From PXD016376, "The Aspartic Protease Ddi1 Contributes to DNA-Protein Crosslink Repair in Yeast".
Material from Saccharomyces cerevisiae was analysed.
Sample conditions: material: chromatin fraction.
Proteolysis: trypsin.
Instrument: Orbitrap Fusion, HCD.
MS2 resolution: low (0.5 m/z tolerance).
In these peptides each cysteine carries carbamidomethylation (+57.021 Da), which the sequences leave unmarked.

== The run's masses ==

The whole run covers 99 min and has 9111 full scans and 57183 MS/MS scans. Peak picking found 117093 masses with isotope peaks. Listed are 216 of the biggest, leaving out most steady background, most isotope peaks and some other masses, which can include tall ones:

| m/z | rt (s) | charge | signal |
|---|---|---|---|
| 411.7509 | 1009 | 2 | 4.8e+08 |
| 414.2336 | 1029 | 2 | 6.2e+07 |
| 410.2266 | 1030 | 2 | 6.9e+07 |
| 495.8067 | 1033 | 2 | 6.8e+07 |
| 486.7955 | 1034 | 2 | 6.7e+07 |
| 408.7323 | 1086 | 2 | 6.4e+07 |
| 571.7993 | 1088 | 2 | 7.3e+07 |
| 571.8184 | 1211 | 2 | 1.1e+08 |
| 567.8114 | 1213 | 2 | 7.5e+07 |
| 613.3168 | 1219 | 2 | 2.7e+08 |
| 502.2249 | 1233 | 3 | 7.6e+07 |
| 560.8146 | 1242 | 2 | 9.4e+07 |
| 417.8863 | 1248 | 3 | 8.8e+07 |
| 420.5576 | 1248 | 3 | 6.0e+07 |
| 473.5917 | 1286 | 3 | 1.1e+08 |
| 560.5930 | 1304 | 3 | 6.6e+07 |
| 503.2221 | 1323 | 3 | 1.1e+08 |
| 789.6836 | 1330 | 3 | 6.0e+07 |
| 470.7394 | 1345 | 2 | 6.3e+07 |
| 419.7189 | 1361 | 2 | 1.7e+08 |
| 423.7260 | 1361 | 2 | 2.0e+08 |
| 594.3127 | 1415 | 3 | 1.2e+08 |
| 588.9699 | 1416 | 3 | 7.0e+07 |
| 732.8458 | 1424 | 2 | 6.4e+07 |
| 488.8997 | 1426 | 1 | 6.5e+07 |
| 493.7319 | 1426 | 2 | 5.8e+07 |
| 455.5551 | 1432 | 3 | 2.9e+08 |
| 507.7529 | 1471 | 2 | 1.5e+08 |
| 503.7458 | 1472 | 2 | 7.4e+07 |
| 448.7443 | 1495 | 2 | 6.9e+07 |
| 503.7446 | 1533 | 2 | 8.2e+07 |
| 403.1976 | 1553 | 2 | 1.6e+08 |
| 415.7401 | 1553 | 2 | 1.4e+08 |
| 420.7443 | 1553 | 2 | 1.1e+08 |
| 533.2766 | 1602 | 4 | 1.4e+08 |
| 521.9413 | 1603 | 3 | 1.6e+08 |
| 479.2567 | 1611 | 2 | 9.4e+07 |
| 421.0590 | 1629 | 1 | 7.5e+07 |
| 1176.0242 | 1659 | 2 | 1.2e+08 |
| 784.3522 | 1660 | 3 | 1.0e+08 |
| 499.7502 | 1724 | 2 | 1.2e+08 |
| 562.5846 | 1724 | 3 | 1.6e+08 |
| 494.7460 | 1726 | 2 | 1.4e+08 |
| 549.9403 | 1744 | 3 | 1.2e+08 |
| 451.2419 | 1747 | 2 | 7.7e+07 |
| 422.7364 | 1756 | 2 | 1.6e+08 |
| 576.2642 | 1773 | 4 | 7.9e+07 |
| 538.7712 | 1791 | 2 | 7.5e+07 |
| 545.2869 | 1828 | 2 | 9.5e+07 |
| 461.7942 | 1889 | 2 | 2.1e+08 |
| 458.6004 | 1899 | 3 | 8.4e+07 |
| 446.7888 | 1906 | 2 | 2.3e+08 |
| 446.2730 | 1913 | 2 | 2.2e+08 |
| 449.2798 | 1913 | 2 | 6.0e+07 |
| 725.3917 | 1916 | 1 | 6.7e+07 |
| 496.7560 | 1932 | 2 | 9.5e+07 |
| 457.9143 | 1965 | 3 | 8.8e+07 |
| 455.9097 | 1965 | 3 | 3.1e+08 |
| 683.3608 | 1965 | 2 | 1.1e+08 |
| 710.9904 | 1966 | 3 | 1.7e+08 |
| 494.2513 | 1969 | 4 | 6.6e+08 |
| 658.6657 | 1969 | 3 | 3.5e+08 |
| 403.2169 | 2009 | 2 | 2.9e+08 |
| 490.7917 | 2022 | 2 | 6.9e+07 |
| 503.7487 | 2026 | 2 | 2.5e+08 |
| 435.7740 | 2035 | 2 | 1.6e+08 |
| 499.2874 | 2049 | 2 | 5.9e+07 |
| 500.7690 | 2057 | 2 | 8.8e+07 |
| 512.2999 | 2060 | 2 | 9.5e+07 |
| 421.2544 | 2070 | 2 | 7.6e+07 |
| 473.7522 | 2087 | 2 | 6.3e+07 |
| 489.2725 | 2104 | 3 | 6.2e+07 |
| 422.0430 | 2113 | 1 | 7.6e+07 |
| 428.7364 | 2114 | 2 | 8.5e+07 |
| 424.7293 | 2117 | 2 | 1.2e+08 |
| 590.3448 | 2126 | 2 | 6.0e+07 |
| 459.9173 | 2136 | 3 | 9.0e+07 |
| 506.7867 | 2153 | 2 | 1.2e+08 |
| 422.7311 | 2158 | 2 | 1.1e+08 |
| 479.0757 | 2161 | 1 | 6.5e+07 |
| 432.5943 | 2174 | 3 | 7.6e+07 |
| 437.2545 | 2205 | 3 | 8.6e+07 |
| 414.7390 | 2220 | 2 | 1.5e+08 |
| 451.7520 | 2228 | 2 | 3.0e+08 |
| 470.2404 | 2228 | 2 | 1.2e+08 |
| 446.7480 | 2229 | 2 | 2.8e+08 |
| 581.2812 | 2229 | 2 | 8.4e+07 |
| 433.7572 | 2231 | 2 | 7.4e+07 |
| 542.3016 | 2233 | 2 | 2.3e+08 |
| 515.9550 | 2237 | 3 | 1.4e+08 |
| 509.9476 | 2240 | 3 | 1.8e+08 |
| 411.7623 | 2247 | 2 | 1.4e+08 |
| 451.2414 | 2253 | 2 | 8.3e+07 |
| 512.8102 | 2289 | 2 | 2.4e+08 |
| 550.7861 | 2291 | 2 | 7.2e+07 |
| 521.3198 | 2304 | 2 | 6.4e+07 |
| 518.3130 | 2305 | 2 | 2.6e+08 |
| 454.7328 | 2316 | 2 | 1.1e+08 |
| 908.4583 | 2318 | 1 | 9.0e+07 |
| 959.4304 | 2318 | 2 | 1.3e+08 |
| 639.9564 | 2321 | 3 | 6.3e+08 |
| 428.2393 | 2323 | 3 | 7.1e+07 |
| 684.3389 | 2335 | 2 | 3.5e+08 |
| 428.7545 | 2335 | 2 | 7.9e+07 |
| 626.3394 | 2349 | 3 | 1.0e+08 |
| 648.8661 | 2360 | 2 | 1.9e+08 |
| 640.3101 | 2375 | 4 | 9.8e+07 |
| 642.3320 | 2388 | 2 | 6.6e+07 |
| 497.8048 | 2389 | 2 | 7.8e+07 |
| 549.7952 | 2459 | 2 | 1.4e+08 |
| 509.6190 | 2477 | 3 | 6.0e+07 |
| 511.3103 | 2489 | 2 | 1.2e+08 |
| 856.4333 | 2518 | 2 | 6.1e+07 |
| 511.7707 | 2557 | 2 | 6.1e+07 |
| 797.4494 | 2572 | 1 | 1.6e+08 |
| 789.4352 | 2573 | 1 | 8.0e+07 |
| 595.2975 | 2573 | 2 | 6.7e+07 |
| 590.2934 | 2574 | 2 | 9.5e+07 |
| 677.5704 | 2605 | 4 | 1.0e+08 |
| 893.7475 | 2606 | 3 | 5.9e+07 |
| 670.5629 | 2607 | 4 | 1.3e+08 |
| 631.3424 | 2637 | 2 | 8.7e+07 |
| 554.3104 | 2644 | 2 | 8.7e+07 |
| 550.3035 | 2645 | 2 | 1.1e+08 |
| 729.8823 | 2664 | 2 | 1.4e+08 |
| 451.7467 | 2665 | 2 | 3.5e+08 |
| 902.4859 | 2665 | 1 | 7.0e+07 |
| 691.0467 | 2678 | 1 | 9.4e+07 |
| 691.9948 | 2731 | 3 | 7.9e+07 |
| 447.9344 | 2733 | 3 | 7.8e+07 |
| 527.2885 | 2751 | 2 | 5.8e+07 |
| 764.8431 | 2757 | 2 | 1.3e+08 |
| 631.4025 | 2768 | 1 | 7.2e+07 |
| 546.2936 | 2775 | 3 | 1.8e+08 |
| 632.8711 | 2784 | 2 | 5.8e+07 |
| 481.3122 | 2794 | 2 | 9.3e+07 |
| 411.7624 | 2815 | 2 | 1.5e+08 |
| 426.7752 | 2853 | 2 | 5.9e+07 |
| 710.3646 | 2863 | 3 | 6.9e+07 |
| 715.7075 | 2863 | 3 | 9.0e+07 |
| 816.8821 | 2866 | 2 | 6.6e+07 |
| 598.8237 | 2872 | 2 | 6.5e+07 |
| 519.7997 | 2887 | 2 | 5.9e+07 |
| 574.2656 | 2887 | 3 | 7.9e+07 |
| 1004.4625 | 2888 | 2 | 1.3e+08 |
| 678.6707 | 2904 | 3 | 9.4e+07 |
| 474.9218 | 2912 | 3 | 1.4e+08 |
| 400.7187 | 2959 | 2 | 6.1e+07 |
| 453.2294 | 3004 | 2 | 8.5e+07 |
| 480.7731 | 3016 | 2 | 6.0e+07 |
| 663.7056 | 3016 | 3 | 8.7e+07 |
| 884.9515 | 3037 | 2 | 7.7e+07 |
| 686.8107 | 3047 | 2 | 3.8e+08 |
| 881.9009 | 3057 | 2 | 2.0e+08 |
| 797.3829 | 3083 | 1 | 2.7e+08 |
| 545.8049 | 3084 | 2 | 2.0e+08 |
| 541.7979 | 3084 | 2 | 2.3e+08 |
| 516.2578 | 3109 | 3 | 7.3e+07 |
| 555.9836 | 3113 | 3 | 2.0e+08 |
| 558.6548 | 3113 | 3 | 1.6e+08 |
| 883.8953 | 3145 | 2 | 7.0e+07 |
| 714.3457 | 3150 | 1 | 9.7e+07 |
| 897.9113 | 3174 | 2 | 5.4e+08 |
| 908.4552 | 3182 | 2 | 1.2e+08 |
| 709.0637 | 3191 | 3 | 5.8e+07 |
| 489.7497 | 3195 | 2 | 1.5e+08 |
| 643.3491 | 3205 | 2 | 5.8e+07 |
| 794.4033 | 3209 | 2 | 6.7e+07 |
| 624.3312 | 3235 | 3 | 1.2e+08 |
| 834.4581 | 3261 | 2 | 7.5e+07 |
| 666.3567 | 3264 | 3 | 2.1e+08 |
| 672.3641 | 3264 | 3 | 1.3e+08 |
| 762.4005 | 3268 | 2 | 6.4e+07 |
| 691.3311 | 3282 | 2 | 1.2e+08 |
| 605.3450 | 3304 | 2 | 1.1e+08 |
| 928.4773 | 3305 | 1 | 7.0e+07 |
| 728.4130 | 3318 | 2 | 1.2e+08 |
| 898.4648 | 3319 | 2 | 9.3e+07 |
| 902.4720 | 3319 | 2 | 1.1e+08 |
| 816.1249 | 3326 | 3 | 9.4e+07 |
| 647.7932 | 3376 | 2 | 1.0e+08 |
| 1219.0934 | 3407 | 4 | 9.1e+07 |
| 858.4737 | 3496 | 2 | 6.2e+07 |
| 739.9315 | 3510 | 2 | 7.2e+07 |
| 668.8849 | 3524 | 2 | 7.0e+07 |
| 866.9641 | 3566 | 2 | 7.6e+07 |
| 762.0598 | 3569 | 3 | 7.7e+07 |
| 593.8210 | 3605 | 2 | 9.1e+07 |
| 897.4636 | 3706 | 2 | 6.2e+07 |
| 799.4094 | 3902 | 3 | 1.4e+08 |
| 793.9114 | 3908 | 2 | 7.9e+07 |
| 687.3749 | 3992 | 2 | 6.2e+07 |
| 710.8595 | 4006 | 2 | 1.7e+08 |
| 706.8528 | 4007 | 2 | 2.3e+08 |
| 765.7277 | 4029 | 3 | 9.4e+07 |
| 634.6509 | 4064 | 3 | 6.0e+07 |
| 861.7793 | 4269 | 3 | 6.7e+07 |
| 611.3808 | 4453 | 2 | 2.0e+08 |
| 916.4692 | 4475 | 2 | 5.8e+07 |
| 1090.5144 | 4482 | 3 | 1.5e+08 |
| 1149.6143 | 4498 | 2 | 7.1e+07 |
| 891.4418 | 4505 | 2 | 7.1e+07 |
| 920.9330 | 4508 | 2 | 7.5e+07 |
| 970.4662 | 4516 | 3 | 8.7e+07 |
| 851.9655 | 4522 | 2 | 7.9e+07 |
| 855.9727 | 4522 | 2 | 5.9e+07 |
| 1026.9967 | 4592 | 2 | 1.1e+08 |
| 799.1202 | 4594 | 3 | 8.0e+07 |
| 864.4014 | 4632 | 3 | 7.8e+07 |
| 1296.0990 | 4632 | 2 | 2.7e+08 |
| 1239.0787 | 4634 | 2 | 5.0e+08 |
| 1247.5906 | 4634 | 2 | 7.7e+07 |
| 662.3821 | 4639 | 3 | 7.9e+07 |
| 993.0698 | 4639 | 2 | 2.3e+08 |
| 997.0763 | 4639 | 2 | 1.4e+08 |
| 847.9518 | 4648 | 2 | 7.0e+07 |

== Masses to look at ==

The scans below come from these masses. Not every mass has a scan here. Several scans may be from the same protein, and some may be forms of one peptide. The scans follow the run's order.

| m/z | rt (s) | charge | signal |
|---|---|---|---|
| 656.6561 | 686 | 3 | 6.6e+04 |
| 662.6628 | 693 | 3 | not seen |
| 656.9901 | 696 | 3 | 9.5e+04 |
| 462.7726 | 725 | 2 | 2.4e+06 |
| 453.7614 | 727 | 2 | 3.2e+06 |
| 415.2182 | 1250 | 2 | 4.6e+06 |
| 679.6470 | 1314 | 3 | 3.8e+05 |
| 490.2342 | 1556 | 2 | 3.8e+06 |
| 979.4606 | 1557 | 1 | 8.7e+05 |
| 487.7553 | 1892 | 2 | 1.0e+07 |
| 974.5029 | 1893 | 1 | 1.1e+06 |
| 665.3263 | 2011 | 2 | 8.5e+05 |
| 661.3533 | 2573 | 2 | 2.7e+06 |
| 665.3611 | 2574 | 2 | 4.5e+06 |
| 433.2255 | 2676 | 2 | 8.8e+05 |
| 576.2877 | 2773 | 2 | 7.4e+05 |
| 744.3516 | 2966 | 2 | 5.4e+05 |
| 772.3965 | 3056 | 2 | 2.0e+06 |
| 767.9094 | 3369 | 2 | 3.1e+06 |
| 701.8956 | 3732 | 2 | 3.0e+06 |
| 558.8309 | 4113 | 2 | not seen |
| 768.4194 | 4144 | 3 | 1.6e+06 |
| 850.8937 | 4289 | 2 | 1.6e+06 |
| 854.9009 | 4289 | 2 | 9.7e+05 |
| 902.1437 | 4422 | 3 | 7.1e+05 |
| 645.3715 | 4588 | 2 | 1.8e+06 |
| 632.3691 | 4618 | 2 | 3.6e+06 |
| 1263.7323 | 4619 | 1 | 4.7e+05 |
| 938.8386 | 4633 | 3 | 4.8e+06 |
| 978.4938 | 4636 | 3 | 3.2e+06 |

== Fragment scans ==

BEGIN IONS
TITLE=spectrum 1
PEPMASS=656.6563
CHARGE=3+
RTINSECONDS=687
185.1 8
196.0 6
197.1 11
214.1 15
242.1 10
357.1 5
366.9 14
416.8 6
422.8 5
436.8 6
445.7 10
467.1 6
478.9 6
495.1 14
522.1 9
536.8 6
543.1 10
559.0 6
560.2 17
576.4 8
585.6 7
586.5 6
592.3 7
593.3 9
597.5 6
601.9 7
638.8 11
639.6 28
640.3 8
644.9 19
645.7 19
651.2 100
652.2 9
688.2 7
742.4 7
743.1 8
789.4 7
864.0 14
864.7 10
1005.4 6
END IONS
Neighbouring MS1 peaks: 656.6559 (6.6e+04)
ID: QIDQHQVNDTTQQERK
Confidence: high
Fragment assignments: 688.2 -> y5 | 789.4 -> y6 | 445.7 -> y7^2 | 1005.4 -> y8 | 742.4 -> y12^2 | 864.0 -> y14^2 | 576.4 -> y14^3 | 242.1 -> b2 | 357.1 -> b3 | 214.1 -> a2 | 560.2 -> y4 or y9^2

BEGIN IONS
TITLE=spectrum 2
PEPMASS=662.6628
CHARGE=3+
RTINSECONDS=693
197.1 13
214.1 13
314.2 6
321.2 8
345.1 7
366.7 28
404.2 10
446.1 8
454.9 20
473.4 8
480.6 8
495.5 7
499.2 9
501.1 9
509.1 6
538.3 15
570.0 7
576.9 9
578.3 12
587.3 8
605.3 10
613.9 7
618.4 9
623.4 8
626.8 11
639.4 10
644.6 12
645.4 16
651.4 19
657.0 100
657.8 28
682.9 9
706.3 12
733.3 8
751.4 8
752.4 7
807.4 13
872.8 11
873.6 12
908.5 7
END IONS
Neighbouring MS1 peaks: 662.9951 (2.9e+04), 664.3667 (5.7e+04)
Compared with scan 1, this peptide measures about 18.02 Da heavier. Shifted by that mass, divided by the ion's charge: that scan's y5 to 706.3, y6 to 807.4, y7^2 to 454.9, y12^2 to 751.4, y14^2 to 872.8.
ID: QIDQHQVNDTTQQER(+10.01)K(+8.01)
Confidence: high
Fragment assignments: 321.2 -> y2 | 578.3 -> y4 | 706.3 -> y5 | 807.4 -> y6 | 404.2 -> y6^2 | 908.5 -> y7 | 454.9 -> y7^2 | 682.9 -> y11^2 | 751.4 -> y12^2 | 872.8 -> y14^2 | 733.3 -> b6-NH3 | 473.4 -> b8-H2O^2 | 214.1 -> a2 | 657.0 -> p-H2O^3

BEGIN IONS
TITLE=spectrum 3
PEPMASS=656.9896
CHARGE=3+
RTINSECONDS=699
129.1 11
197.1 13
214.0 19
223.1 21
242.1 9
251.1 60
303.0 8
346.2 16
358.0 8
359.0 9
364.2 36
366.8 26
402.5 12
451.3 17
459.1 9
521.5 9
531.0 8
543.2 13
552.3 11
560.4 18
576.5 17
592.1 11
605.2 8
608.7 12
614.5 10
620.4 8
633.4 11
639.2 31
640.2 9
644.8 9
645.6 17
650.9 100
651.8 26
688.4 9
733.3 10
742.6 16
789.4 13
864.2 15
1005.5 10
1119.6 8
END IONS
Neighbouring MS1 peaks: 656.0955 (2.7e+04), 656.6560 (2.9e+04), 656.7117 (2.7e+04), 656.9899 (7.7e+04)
ID: QIDQHQVNDTTQQERK as its M+1 isotope
Confidence: high
Fragment assignments: 303.0 -> y2 | 688.4 -> y5 | 789.4 -> y6 | 1005.5 -> y8 | 1119.6 -> y9 | 742.6 -> y12^2 | 864.2 -> y14^2 | 576.5 -> y14^3 | 242.1 -> b2 | 129.1 -> y1-H2O | 605.2 -> b5-NH3 | 531.0 -> b9-H2O^2 | 214.0 -> a2 | 560.4 -> y4 or y9^2 | 733.3 -> b6-NH3 or y12-H2O^2 | 650.9 -> p-H2O^3

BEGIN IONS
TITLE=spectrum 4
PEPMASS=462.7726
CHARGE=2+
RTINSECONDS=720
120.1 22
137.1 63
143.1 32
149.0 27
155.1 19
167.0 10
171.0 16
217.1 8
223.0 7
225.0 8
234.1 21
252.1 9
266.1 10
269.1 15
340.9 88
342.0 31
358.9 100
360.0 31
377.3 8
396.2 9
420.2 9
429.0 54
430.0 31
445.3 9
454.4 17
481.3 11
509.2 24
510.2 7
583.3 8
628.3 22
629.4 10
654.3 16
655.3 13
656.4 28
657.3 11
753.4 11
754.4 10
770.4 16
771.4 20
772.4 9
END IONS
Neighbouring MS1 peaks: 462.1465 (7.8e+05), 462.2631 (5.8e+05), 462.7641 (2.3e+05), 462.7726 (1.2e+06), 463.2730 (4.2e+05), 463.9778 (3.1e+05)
ID: R(+10.01)QTLFNK(+8.01)
Confidence: high
Fragment assignments: 155.1 -> y1 | 269.1 -> y2 | 396.2 -> b3 | 509.2 -> b4 | 656.4 -> b5 | 770.4 -> b6 | 137.1 -> y1-H2O | 753.4 -> b6-NH3 | 481.3 -> a4 | 628.3 -> a5 | 120.1 -> imm(F) | 510.2 -> b4 iso1 | 657.3 -> b5 iso1

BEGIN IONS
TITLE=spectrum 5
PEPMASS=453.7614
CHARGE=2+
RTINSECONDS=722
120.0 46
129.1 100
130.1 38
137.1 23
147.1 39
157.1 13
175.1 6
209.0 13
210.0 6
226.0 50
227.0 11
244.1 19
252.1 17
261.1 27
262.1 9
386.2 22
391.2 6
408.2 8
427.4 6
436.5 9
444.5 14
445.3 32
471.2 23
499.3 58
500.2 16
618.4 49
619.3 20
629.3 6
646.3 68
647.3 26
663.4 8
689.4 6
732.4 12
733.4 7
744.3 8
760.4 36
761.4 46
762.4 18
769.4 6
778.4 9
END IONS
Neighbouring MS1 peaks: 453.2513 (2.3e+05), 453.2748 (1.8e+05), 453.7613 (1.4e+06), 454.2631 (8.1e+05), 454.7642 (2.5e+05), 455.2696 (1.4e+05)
ID: RQTLFNK
Confidence: high
Fragment assignments: 147.1 -> y1 | 261.1 -> y2 | 408.2 -> y3 | 386.2 -> b3 | 499.3 -> b4 | 646.3 -> b5 | 760.4 -> b6 | 244.1 -> y2-NH3 | 391.2 -> y3-NH3 | 629.3 -> b5-NH3 | 129.1 -> a1 | 471.2 -> a4 | 732.4 -> y6-H2O or a6 | 444.5 -> p-H2O^2 | 120.0 -> imm(F) | 500.2 -> b4 iso1 | 647.3 -> b5 iso1

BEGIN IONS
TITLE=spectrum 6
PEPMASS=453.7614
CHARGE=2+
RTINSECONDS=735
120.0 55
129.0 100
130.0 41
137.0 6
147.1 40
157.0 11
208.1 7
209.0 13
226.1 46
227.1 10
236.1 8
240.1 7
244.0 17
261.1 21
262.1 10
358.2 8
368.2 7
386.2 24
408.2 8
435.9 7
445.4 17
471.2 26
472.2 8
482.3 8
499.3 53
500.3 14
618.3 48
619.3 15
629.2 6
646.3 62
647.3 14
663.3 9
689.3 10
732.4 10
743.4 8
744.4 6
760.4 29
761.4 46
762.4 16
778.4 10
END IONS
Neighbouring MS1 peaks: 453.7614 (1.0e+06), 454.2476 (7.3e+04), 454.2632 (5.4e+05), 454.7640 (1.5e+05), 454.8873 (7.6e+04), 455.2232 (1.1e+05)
The same precursor as scan 5 and at about the same time. Recurring here: scan 5's b3, b4, b5, b6, y1, y2 and y3.
ID: RQTLFNK
Confidence: high
Fragment assignments: 147.1 -> y1 | 261.1 -> y2 | 408.2 -> y3 | 386.2 -> b3 | 499.3 -> b4 | 646.3 -> b5 | 760.4 -> b6 | 244.0 -> y2-NH3 | 368.2 -> b3-H2O | 482.3 -> b4-NH3 | 629.2 -> b5-NH3 | 743.4 -> b6-NH3 | 129.0 -> a1 | 358.2 -> a3 | 471.2 -> a4 | 732.4 -> y6-H2O or a6 | 120.0 -> imm(F) | 500.3 -> b4 iso1 | 647.3 -> b5 iso1

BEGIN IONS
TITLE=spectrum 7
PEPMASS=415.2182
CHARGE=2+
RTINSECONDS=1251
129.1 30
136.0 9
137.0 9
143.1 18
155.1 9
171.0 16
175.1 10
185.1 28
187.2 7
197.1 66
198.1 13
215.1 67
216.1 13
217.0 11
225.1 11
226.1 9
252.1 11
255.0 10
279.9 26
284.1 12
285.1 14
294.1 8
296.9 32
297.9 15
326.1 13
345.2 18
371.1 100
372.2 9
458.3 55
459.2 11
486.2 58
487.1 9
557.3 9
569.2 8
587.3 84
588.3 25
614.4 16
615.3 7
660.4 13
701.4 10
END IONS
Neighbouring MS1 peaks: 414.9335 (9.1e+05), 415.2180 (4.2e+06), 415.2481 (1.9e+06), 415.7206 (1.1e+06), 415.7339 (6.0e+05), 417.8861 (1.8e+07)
ID: EITDSVR(+10.01)
Confidence: high
Fragment assignments: 185.1 -> y1 | 284.1 -> y2 | 371.1 -> y3 | 486.2 -> y4 | 587.3 -> y5 | 294.1 -> y5^2 | 225.1 -> b2-H2O | 326.1 -> b3-H2O | 215.1 -> a2 | 372.2 -> y3 iso1 | 487.1 -> y4 iso1 | 588.3 -> y5 iso1

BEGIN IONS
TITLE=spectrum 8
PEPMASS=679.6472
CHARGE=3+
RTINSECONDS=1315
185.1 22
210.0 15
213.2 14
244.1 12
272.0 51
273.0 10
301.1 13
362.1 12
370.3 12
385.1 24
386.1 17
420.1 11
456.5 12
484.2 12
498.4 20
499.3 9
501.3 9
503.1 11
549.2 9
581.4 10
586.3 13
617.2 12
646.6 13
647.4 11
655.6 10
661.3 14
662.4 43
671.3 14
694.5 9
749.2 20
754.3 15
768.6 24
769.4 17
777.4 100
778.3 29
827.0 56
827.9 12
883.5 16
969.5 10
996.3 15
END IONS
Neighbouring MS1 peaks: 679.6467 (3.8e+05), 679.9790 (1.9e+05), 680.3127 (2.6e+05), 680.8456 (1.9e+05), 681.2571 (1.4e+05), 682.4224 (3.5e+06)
ID: GDVLVGGENAENQHNSSSGR(+10.01)
Confidence: high
Fragment assignments: 185.1 -> y1 | 503.1 -> y5 | 617.2 -> y6 | 754.3 -> y7 | 996.3 -> y9 | 655.6 -> y12^2 | 777.4 -> y15^2 | 827.0 -> y16^2 | 883.5 -> y17^2 | 272.0 -> b3 | 385.1 -> b4 | 484.2 -> b5 | 244.1 -> a3

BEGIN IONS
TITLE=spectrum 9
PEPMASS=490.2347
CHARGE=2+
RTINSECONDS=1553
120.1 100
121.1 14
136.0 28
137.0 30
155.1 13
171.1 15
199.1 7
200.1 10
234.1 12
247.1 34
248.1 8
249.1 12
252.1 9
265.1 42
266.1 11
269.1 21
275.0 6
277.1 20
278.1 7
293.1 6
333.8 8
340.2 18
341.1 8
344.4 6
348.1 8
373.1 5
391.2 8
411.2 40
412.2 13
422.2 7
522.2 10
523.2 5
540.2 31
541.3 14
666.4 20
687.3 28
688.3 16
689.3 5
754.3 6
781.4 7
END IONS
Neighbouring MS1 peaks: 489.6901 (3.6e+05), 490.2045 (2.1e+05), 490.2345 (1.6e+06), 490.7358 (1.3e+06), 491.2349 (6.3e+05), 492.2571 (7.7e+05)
ID: EYFEAANK(+8.01)
Confidence: high
Fragment assignments: 155.1 -> y1 | 269.1 -> y2 | 340.2 -> y3 | 411.2 -> y4 | 540.2 -> y5 | 687.3 -> y6 | 344.4 -> y6^2 | 293.1 -> b2 | 137.0 -> y1-H2O | 252.1 -> y2-NH3 | 522.2 -> y5-H2O | 275.0 -> b2-H2O | 422.2 -> b3-H2O | 265.1 -> a2 | 120.1 -> imm(F) | 136.0 -> imm(Y) | 541.3 -> y5 iso1 | 688.3 -> y6 iso1

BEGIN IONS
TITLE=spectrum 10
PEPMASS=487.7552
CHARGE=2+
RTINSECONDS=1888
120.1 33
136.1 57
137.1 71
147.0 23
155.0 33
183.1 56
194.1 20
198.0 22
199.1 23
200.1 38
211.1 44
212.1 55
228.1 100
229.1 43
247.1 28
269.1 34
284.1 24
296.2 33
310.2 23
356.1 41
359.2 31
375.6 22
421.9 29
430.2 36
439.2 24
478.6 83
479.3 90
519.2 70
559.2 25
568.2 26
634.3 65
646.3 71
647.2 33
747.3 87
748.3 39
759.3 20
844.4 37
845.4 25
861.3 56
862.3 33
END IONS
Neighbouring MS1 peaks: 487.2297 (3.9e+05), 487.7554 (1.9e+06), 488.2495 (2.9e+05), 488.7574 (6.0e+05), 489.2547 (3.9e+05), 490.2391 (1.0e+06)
ID: LNLDYSNK(+8.01)
Confidence: high
Fragment assignments: 155.0 -> y1 | 269.1 -> y2 | 356.1 -> y3 | 519.2 -> y4 | 634.3 -> y5 | 747.3 -> y6 | 861.3 -> y7 | 228.1 -> b2 | 137.1 -> y1-H2O | 211.1 -> b2-NH3 | 439.2 -> b4-NH3 | 200.1 -> a2 | 478.6 -> p-H2O^2 | 136.1 -> imm(Y) | 748.3 -> y6 iso1 | 862.3 -> y7 iso1

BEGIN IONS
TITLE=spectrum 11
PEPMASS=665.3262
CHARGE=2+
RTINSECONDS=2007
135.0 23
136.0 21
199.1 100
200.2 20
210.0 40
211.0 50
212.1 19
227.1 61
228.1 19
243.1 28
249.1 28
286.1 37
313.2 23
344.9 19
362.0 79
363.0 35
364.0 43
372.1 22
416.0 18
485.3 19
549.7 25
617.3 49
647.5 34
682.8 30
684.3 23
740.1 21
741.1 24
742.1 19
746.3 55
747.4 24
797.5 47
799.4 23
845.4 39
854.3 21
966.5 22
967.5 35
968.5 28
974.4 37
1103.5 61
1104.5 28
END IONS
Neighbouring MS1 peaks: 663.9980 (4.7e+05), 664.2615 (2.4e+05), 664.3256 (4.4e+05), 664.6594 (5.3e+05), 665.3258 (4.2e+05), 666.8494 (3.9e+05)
ID: LLEEVEGSCTGK(+8.01)
Confidence: high
Fragment assignments: 212.1 -> y2 | 313.2 -> y3 | 617.3 -> y6 | 746.3 -> y7 | 845.4 -> y8 | 974.4 -> y9 | 1103.5 -> y10 | 227.1 -> b2 | 485.3 -> b4 | 199.1 -> a2 | 747.4 -> y7 iso1 | 1104.5 -> y10 iso1

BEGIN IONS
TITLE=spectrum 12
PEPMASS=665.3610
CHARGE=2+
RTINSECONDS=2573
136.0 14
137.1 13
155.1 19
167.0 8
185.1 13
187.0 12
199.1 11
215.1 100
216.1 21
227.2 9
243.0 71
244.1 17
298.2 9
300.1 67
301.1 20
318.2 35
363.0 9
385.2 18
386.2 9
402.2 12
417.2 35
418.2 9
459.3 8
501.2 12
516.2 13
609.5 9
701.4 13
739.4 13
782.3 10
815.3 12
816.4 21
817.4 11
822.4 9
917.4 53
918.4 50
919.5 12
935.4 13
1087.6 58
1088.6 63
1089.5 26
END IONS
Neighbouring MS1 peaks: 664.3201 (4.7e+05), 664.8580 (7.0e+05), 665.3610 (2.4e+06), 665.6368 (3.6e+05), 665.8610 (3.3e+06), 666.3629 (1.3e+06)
ID: IEGLTDNAVVYK(+8.01)
Confidence: high
Fragment assignments: 155.1 -> y1 | 318.2 -> y2 | 417.2 -> y3 | 516.2 -> y4 | 701.4 -> y6 | 816.4 -> y7 | 917.4 -> y8 | 459.3 -> y8^2 | 1087.6 -> y10 | 243.0 -> b2 | 300.1 -> b3 | 215.1 -> a2 | 385.2 -> a4 | 136.0 -> imm(Y) | 418.2 -> y3 iso1 | 817.4 -> y7 iso1

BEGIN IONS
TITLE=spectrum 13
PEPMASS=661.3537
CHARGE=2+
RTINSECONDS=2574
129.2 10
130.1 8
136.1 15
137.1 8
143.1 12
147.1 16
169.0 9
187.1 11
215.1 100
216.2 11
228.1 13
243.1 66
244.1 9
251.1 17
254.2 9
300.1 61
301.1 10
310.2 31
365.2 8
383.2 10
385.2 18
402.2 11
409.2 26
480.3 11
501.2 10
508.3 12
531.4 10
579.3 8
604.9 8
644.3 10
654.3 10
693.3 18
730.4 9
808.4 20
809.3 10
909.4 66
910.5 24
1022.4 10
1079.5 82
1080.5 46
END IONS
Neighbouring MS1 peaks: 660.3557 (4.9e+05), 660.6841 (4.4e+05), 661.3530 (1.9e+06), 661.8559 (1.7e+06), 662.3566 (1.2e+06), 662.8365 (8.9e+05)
Compared with scan 12, the neutral mass is about 8.01 Da lighter. The peaks in common include scan 12's b2 and b3. Moved by the same mass: that scan's y1 to 147.1, y2 to 310.2, y3 to 409.2, y4 to 508.3, y6 to 693.3.
ID: IEGLTDNAVVYK
Confidence: high
Fragment assignments: 147.1 -> y1 | 310.2 -> y2 | 409.2 -> y3 | 508.3 -> y4 | 579.3 -> y5 | 693.3 -> y6 | 808.4 -> y7 | 909.4 -> y8 | 1022.4 -> y9 | 1079.5 -> y10 | 604.9 -> y11^2 | 243.1 -> b2 | 300.1 -> b3 | 129.2 -> y1-H2O | 531.4 -> y10-H2O^2 | 215.1 -> a2 | 385.2 -> a4 | 136.1 -> imm(Y) | 809.3 -> y7 iso1 | 910.5 -> y8 iso1 | 1080.5 -> y10 iso1

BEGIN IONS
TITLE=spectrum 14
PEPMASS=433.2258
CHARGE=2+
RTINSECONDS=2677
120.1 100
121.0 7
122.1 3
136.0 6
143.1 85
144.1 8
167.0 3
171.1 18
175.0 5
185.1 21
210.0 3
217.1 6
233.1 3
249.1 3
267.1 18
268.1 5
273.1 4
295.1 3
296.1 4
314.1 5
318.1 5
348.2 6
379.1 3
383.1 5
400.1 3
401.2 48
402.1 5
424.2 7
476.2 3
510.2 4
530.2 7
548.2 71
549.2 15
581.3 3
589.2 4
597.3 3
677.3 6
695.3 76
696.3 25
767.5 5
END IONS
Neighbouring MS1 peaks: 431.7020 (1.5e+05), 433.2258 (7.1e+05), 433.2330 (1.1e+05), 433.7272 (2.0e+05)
ID: GLFFSER(+10.01)
Confidence: high
Fragment assignments: 185.1 -> y1 | 314.1 -> y2 | 401.2 -> y3 | 548.2 -> y4 | 695.3 -> y5 | 348.2 -> y5^2 | 171.1 -> b2 | 318.1 -> b3 | 167.0 -> y1-H2O | 296.1 -> y2-H2O | 383.1 -> y3-H2O | 530.2 -> y4-H2O | 677.3 -> y5-H2O | 143.1 -> a2 | 424.2 -> p-H2O^2 | 120.1 -> imm(F) | 402.1 -> y3 iso1 | 549.2 -> y4 iso1 | 696.3 -> y5 iso1

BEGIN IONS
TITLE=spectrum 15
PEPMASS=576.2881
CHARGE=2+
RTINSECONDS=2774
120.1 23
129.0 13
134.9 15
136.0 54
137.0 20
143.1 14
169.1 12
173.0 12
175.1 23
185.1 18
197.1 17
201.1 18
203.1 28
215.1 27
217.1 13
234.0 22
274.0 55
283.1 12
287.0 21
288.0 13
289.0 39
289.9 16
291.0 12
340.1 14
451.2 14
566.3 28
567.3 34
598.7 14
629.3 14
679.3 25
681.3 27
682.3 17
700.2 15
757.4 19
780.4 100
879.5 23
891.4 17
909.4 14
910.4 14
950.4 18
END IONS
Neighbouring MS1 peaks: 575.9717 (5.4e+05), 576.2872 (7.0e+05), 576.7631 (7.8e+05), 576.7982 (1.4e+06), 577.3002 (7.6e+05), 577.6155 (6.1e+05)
ID: ELDINSFGTR
Confidence: fairly high
Fragment assignments: 175.1 -> y1 | 681.3 -> y6 | 909.4 -> y8 | 891.4 -> y8-H2O | 340.1 -> b3-H2O | 215.1 -> a2 | 120.1 -> imm(F)

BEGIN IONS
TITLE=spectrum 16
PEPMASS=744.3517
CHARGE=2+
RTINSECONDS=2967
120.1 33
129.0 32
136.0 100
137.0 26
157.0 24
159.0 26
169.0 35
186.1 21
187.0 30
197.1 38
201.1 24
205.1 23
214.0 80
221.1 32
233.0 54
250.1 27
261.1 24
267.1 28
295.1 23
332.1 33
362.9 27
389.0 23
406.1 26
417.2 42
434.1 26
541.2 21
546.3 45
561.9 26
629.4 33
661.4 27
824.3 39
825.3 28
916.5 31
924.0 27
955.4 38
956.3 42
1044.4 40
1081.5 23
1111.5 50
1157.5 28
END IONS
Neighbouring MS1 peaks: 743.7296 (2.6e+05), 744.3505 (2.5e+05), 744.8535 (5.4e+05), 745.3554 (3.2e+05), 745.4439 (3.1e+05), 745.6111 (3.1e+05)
ID: VNYGVMYDYVEK(+8.01)
Confidence: high
Fragment assignments: 546.3 -> y4 | 661.4 -> y5 | 824.3 -> y6 | 955.4 -> y7 | 1111.5 -> y9 | 214.0 -> b2 | 434.1 -> b4 | 267.1 -> y2-NH3 | 197.1 -> b2-NH3 | 417.2 -> b4-NH3 | 186.1 -> a2 | 136.0 -> imm(Y)

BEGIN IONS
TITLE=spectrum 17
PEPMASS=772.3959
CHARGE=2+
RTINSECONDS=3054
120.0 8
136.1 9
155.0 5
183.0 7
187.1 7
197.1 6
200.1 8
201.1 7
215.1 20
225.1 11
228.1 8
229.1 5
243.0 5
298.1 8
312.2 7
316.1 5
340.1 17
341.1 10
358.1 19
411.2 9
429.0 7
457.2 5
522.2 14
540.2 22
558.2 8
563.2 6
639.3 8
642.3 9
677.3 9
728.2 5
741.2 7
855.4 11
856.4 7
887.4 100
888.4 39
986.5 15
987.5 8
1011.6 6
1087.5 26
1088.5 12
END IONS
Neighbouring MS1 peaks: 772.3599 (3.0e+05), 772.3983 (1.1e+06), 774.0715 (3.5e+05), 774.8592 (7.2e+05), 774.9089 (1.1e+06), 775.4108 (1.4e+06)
ID: ELDVTVPINSDDVK
Confidence: high
Fragment assignments: 563.2 -> y5 | 677.3 -> y6 | 887.4 -> y8 | 986.5 -> y9 | 1087.5 -> y10 | 243.0 -> b2 | 358.1 -> b3 | 457.2 -> b4 | 558.2 -> b5 | 228.1 -> y2-H2O | 642.3 -> y12-H2O^2 | 225.1 -> b2-H2O | 340.1 -> b3-H2O | 540.2 -> b5-H2O | 639.3 -> b6-H2O | 215.1 -> a2 | 888.4 -> y8 iso1 | 987.5 -> y9 iso1 | 1088.5 -> y10 iso1

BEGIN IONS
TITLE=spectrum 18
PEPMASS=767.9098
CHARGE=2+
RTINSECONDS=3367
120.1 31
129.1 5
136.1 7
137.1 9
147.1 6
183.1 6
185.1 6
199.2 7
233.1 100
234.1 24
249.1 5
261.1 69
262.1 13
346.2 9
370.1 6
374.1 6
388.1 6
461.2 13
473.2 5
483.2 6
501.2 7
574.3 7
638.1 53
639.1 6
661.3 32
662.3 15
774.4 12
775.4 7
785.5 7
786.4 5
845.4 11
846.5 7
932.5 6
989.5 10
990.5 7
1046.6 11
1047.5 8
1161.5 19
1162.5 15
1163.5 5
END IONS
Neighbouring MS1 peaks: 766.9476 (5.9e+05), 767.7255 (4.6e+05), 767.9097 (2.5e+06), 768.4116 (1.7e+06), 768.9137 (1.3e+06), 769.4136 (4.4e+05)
ID: unknown

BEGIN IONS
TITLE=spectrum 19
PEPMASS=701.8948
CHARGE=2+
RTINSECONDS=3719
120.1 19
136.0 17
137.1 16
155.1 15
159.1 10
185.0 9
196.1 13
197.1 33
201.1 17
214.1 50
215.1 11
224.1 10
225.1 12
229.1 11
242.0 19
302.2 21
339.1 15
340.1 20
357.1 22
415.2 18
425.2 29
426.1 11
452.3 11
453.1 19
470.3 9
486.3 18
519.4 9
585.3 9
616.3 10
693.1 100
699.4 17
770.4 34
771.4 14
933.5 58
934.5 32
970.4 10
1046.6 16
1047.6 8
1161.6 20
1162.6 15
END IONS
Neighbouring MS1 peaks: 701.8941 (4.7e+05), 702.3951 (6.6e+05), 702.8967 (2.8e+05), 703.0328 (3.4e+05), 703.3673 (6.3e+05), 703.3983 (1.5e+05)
ID: QLDIYANVALFK(+8.01)
Confidence: high
Fragment assignments: 155.1 -> y1 | 302.2 -> y2 | 415.2 -> y3 | 486.3 -> y4 | 585.3 -> y5 | 699.4 -> y6 | 770.4 -> y7 | 933.5 -> y8 | 1046.6 -> y9 | 1161.6 -> y10 | 242.0 -> b2 | 357.1 -> b3 | 470.3 -> b4 | 224.1 -> b2-H2O | 225.1 -> b2-NH3 | 339.1 -> b3-H2O | 340.1 -> b3-NH3 | 452.3 -> b4-H2O | 453.1 -> b4-NH3 | 616.3 -> b5-NH3 | 970.4 -> b9-H2O | 214.1 -> a2 | 693.1 -> p-H2O^2 | 120.1 -> imm(F) | 136.0 -> imm(Y) | 771.4 -> y7 iso1 | 934.5 -> y8 iso1 | 1047.6 -> y9 iso1 | 1162.6 -> y10 iso1

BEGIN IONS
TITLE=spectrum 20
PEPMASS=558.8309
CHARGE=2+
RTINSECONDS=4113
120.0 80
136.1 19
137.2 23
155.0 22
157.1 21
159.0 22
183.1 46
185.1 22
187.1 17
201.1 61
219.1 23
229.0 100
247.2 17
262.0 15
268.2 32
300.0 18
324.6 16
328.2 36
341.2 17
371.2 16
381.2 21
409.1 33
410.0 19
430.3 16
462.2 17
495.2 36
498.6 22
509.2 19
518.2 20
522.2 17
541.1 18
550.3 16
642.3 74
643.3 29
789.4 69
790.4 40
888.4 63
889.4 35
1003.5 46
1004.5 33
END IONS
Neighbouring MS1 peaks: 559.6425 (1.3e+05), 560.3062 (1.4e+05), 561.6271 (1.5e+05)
ID: LDVFFNILK(+8.01)
Confidence: high
Fragment assignments: 155.0 -> y1 | 268.2 -> y2 | 381.2 -> y3 | 495.2 -> y4 | 642.3 -> y5 | 789.4 -> y6 | 888.4 -> y7 | 1003.5 -> y8 | 229.0 -> b2 | 328.2 -> b3 | 201.1 -> a2 | 300.0 -> a3 | 120.0 -> imm(F) | 643.3 -> y5 iso1 | 790.4 -> y6 iso1 | 889.4 -> y7 iso1 | 1004.5 -> y8 iso1

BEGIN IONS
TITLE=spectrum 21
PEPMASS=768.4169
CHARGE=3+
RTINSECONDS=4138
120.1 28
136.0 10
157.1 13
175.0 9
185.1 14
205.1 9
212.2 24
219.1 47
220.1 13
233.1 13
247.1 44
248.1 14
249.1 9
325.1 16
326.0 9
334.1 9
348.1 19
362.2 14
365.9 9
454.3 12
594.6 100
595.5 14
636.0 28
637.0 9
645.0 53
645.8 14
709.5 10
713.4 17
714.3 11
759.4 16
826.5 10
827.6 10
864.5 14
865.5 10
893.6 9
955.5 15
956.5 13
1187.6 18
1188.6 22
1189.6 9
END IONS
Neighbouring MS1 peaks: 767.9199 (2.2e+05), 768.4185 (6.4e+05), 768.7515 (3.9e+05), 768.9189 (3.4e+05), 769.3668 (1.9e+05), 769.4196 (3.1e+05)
ID: IAFADPVVMAFDIETTKPPLK
Confidence: fairly high
Fragment assignments: 454.3 -> y4 | 645.0 -> y11^2 | 893.6 -> y16^2 | 185.1 -> b2 | 636.0 -> y11-H2O^2 | 157.1 -> a2 | 120.1 -> imm(F)

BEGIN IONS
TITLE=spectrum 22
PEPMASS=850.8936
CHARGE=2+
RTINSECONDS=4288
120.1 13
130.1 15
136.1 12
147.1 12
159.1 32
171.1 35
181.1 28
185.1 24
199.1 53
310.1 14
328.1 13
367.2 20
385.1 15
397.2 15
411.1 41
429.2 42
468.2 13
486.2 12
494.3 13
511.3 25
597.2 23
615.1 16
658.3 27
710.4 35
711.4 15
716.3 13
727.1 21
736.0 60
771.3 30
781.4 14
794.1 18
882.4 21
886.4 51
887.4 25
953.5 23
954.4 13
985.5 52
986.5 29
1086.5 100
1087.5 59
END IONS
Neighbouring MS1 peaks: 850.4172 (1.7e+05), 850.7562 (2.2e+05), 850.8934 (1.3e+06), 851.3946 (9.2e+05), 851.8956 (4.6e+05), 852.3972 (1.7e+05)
ID: DDPTWTVDLFNSYK
Confidence: high
Fragment assignments: 147.1 -> y1 | 310.1 -> y2 | 397.2 -> y3 | 511.3 -> y4 | 658.3 -> y5 | 771.3 -> y6 | 886.4 -> y7 | 985.5 -> y8 | 1086.5 -> y9 | 736.0 -> y12^2 | 328.1 -> b3 | 429.2 -> b4 | 615.1 -> b5 | 716.3 -> b6 | 130.1 -> y1-NH3 | 411.1 -> b4-H2O | 597.2 -> b5-H2O | 120.1 -> imm(F) | 136.1 -> imm(Y) | 159.1 -> imm(W) | 887.4 -> y7 iso1 | 986.5 -> y8 iso1 | 1087.5 -> y9 iso1

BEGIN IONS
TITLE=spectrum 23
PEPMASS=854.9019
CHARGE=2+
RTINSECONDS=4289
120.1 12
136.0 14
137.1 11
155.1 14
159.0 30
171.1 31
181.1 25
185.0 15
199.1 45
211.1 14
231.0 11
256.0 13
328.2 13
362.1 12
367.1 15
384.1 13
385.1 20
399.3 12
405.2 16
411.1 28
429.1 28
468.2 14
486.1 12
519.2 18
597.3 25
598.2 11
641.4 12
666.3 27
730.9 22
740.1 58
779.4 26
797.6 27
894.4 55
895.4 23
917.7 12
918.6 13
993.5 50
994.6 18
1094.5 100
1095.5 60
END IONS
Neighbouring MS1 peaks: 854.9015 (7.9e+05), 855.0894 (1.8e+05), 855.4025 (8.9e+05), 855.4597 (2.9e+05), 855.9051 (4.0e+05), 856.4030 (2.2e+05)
Relative to scan 22, this peptide measures about 8.02 Da heavier. Shared peaks include scan 22's b3 and b4. Shifted by that mass: scan 22's y1 to 155.1, y3 to 405.2, y4 to 519.2, y5 to 666.3, y6 to 779.4.
ID: DDPTWTVDLFNSYK(+8.01)
Confidence: high
Fragment assignments: 155.1 -> y1 | 405.2 -> y3 | 519.2 -> y4 | 666.3 -> y5 | 779.4 -> y6 | 894.4 -> y7 | 993.5 -> y8 | 1094.5 -> y9 | 740.1 -> y12^2 | 797.6 -> y13^2 | 231.0 -> b2 | 328.2 -> b3 | 429.1 -> b4 | 730.9 -> y12-H2O^2 | 411.1 -> b4-H2O | 597.3 -> b5-H2O | 120.1 -> imm(F) | 136.0 -> imm(Y) | 159.0 -> imm(W) | 598.2 -> b5-H2O iso1 | 895.4 -> y7 iso1 | 994.6 -> y8 iso1 | 1095.5 -> y9 iso1

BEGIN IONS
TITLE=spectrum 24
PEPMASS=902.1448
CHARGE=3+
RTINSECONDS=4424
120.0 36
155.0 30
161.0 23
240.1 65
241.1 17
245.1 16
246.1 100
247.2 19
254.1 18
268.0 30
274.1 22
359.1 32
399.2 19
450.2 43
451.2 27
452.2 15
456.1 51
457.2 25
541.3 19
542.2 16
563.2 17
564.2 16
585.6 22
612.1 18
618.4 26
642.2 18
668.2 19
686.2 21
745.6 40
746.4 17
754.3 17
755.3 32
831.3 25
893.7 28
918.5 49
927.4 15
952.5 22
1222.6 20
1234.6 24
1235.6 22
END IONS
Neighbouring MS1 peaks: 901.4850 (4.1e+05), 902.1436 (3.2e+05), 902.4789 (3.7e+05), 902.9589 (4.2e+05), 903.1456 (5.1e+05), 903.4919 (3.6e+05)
ID: FHFASIQIATAFPSSFPNVLGLPDK
Confidence: fairly high
Fragment assignments: 359.1 -> y3 | 642.2 -> y6 | 952.5 -> y9 | 686.2 -> y13^2 | 831.3 -> b7 | 668.2 -> b12^2 | 1222.6 -> b23^2 | 245.1 -> y2-NH3 | 927.4 -> b8-NH3 | 120.0 -> imm(F)

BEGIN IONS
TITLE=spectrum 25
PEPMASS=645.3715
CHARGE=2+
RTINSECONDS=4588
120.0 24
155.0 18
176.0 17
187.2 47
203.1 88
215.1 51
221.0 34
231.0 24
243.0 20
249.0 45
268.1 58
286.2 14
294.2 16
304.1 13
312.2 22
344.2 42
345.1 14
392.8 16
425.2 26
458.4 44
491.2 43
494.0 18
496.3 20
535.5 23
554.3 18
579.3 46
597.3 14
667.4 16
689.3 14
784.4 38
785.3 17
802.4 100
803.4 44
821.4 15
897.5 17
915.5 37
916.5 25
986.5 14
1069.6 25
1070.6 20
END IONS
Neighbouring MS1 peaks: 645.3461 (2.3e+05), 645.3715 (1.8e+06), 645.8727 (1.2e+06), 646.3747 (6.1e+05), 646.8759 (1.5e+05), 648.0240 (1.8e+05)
ID: FTLEPTLIATLA
Confidence: high
Fragment assignments: 203.1 -> y2 | 304.1 -> y3 | 249.0 -> b2 | 491.2 -> b4 | 689.3 -> b6 | 802.4 -> b7 | 915.5 -> b8 | 986.5 -> b9 | 286.2 -> y3-H2O | 231.0 -> b2-H2O | 344.2 -> b3-H2O | 784.4 -> b7-H2O | 897.5 -> b8-H2O | 1069.6 -> b10-H2O | 221.0 -> a2 | 785.3 -> b7-H2O iso1 | 803.4 -> b7 iso1 | 916.5 -> b8 iso1 | 1070.6 -> b10-H2O iso1

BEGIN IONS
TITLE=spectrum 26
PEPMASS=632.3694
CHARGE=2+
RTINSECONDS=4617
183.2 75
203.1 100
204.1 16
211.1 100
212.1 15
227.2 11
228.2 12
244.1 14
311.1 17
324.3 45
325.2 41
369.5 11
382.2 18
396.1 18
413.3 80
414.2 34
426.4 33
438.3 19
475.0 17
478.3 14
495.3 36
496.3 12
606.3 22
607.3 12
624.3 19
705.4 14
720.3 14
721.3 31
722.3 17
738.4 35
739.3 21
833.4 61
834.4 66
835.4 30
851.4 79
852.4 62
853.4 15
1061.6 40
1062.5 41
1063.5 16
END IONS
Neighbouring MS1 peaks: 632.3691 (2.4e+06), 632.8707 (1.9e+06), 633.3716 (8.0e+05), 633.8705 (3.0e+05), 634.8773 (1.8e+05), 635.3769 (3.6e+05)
ID: EGGLGPINIPLLA
Confidence: high
Fragment assignments: 203.1 -> y2 | 413.3 -> y4 | 244.1 -> b3 | 624.3 -> b7 | 738.4 -> b8 | 851.4 -> b9 | 1061.6 -> b11 | 396.1 -> b5-H2O | 606.3 -> b7-H2O | 720.3 -> b8-H2O | 721.3 -> b8-NH3 | 833.4 -> b9-H2O | 834.4 -> b9-NH3 | 722.3 -> b8-NH3 iso1 | 739.3 -> b8 iso1 | 835.4 -> b9-NH3 iso1

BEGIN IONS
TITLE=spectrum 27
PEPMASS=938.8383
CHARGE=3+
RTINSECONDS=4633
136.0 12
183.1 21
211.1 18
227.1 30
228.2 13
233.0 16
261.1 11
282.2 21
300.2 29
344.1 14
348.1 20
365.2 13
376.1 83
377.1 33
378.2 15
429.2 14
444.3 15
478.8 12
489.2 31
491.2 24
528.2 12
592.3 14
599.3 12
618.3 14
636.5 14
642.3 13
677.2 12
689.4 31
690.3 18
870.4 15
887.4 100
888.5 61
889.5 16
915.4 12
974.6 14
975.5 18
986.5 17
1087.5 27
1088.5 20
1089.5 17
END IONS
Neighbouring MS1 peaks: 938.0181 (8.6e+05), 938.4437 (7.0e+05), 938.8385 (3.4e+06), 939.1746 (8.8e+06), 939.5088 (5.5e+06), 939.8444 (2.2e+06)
Relative to scan 25, the neutral mass is about 1524.76 Da heavier. Shared peaks include scan 25's b4, b6 and b8.
ID: FTLEPTLIATLAELDVTVPINSDDVK
Confidence: fairly high
Fragment assignments: 282.2 -> y5^2 | 677.2 -> y6 | 887.4 -> y8 | 444.3 -> y8^2 | 491.2 -> b4 | 689.4 -> b6 | 915.4 -> b8 | 636.5 -> b12^2 | 870.4 -> y8-NH3 | 344.1 -> b3-H2O or y3-NH3 | 986.5 -> y9 or b9 | 1087.5 -> y10 or b10 | 690.3 -> b6 iso1 | 888.5 -> y8 iso1

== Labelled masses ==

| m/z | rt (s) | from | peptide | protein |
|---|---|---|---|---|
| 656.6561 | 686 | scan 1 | QIDQHQVNDTTQQERK | BFR1 |
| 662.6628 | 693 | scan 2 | QIDQHQVNDTTQQER(+10.01)K(+8.01) | BFR1 |
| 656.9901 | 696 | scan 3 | QIDQHQVNDTTQQERK as its M+1 isotope | BFR1 |
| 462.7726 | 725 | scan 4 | R(+10.01)QTLFNK(+8.01) | BFR1 |
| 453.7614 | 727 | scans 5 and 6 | RQTLFNK | BFR1 |
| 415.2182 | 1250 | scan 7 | EITDSVR(+10.01) | IDH1 |
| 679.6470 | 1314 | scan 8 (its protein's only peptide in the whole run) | GDVLVGGENAENQHNSSSGR(+10.01) | ART5 (rests on one peptide) |
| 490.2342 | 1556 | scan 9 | EYFEAANK(+8.01) | TSA1 |
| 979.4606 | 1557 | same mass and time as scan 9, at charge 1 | EYFEAANK(+8.01) | TSA1 |
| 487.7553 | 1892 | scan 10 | LNLDYSNK(+8.01) | BFR1 |
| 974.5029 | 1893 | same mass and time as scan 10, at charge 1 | LNLDYSNK(+8.01) | BFR1 |
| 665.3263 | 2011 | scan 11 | LLEEVEGSCTGK(+8.01) | RPB7 |
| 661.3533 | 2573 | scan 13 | IEGLTDNAVVYK | ERV29 |
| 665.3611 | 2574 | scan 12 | IEGLTDNAVVYK(+8.01) | ERV29 |
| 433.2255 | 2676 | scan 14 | GLFFSER(+10.01) | WRS1 |
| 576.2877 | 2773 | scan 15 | ELDINSFGTR | BOI2 |
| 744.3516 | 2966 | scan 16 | VNYGVMYDYVEK(+8.01) | MCY1 |
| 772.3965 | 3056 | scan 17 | ELDVTVPINSDDVK | BFR1 |
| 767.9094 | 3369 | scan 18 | unassigned | - |
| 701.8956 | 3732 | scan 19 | QLDIYANVALFK(+8.01) | IDH1 |
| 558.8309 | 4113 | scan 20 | LDVFFNILK(+8.01) | APL4 |
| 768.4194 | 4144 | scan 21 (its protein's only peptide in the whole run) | IAFADPVVMAFDIETTKPPLK | POL2 (rests on one peptide) |
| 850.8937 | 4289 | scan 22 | DDPTWTVDLFNSYK | GAS1 |
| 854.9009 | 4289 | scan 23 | DDPTWTVDLFNSYK(+8.01) | GAS1 |
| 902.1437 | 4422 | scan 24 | FHFASIQIATAFPSSFPNVLGLPDK | WRS1 |
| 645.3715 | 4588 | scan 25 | FTLEPTLIATLA | BFR1 |
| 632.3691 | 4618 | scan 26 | EGGLGPINIPLLA | TSA1 |
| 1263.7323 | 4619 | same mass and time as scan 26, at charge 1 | EGGLGPINIPLLA | TSA1 |
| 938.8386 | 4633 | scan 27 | FTLEPTLIATLAELDVTVPINSDDVK | BFR1 |
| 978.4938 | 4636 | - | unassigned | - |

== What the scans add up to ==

- Scans 1, 2, 3, 4, 5, 6, 10, 17, 25 and 27: 6 peptides of Nuclear segregation protein BFR1 (BFR1, P38934). These scans cover residues 40-55, 207-213, 378-403 and 438-445 of its 470 residues.
- Scans 7 and 19: 2 peptides of Isocitrate dehydrogenase [NAD] subunit 1, mitochondrial (IDH1, P28834). These scans cover residues 42-48 and 111-122 of its 360 residues.
- Scans 9 and 26: 2 peptides of Peroxiredoxin TSA1 (TSA1, P34760). These scans cover residues 90-102 and 189-196 of its 196 residues.
- Scans 14 and 24: 2 peptides of Tryptophan--tRNA ligase, cytoplasmic (WRS1, Q12109). These scans cover residues 82-88 and 224-248 of its 432 residues.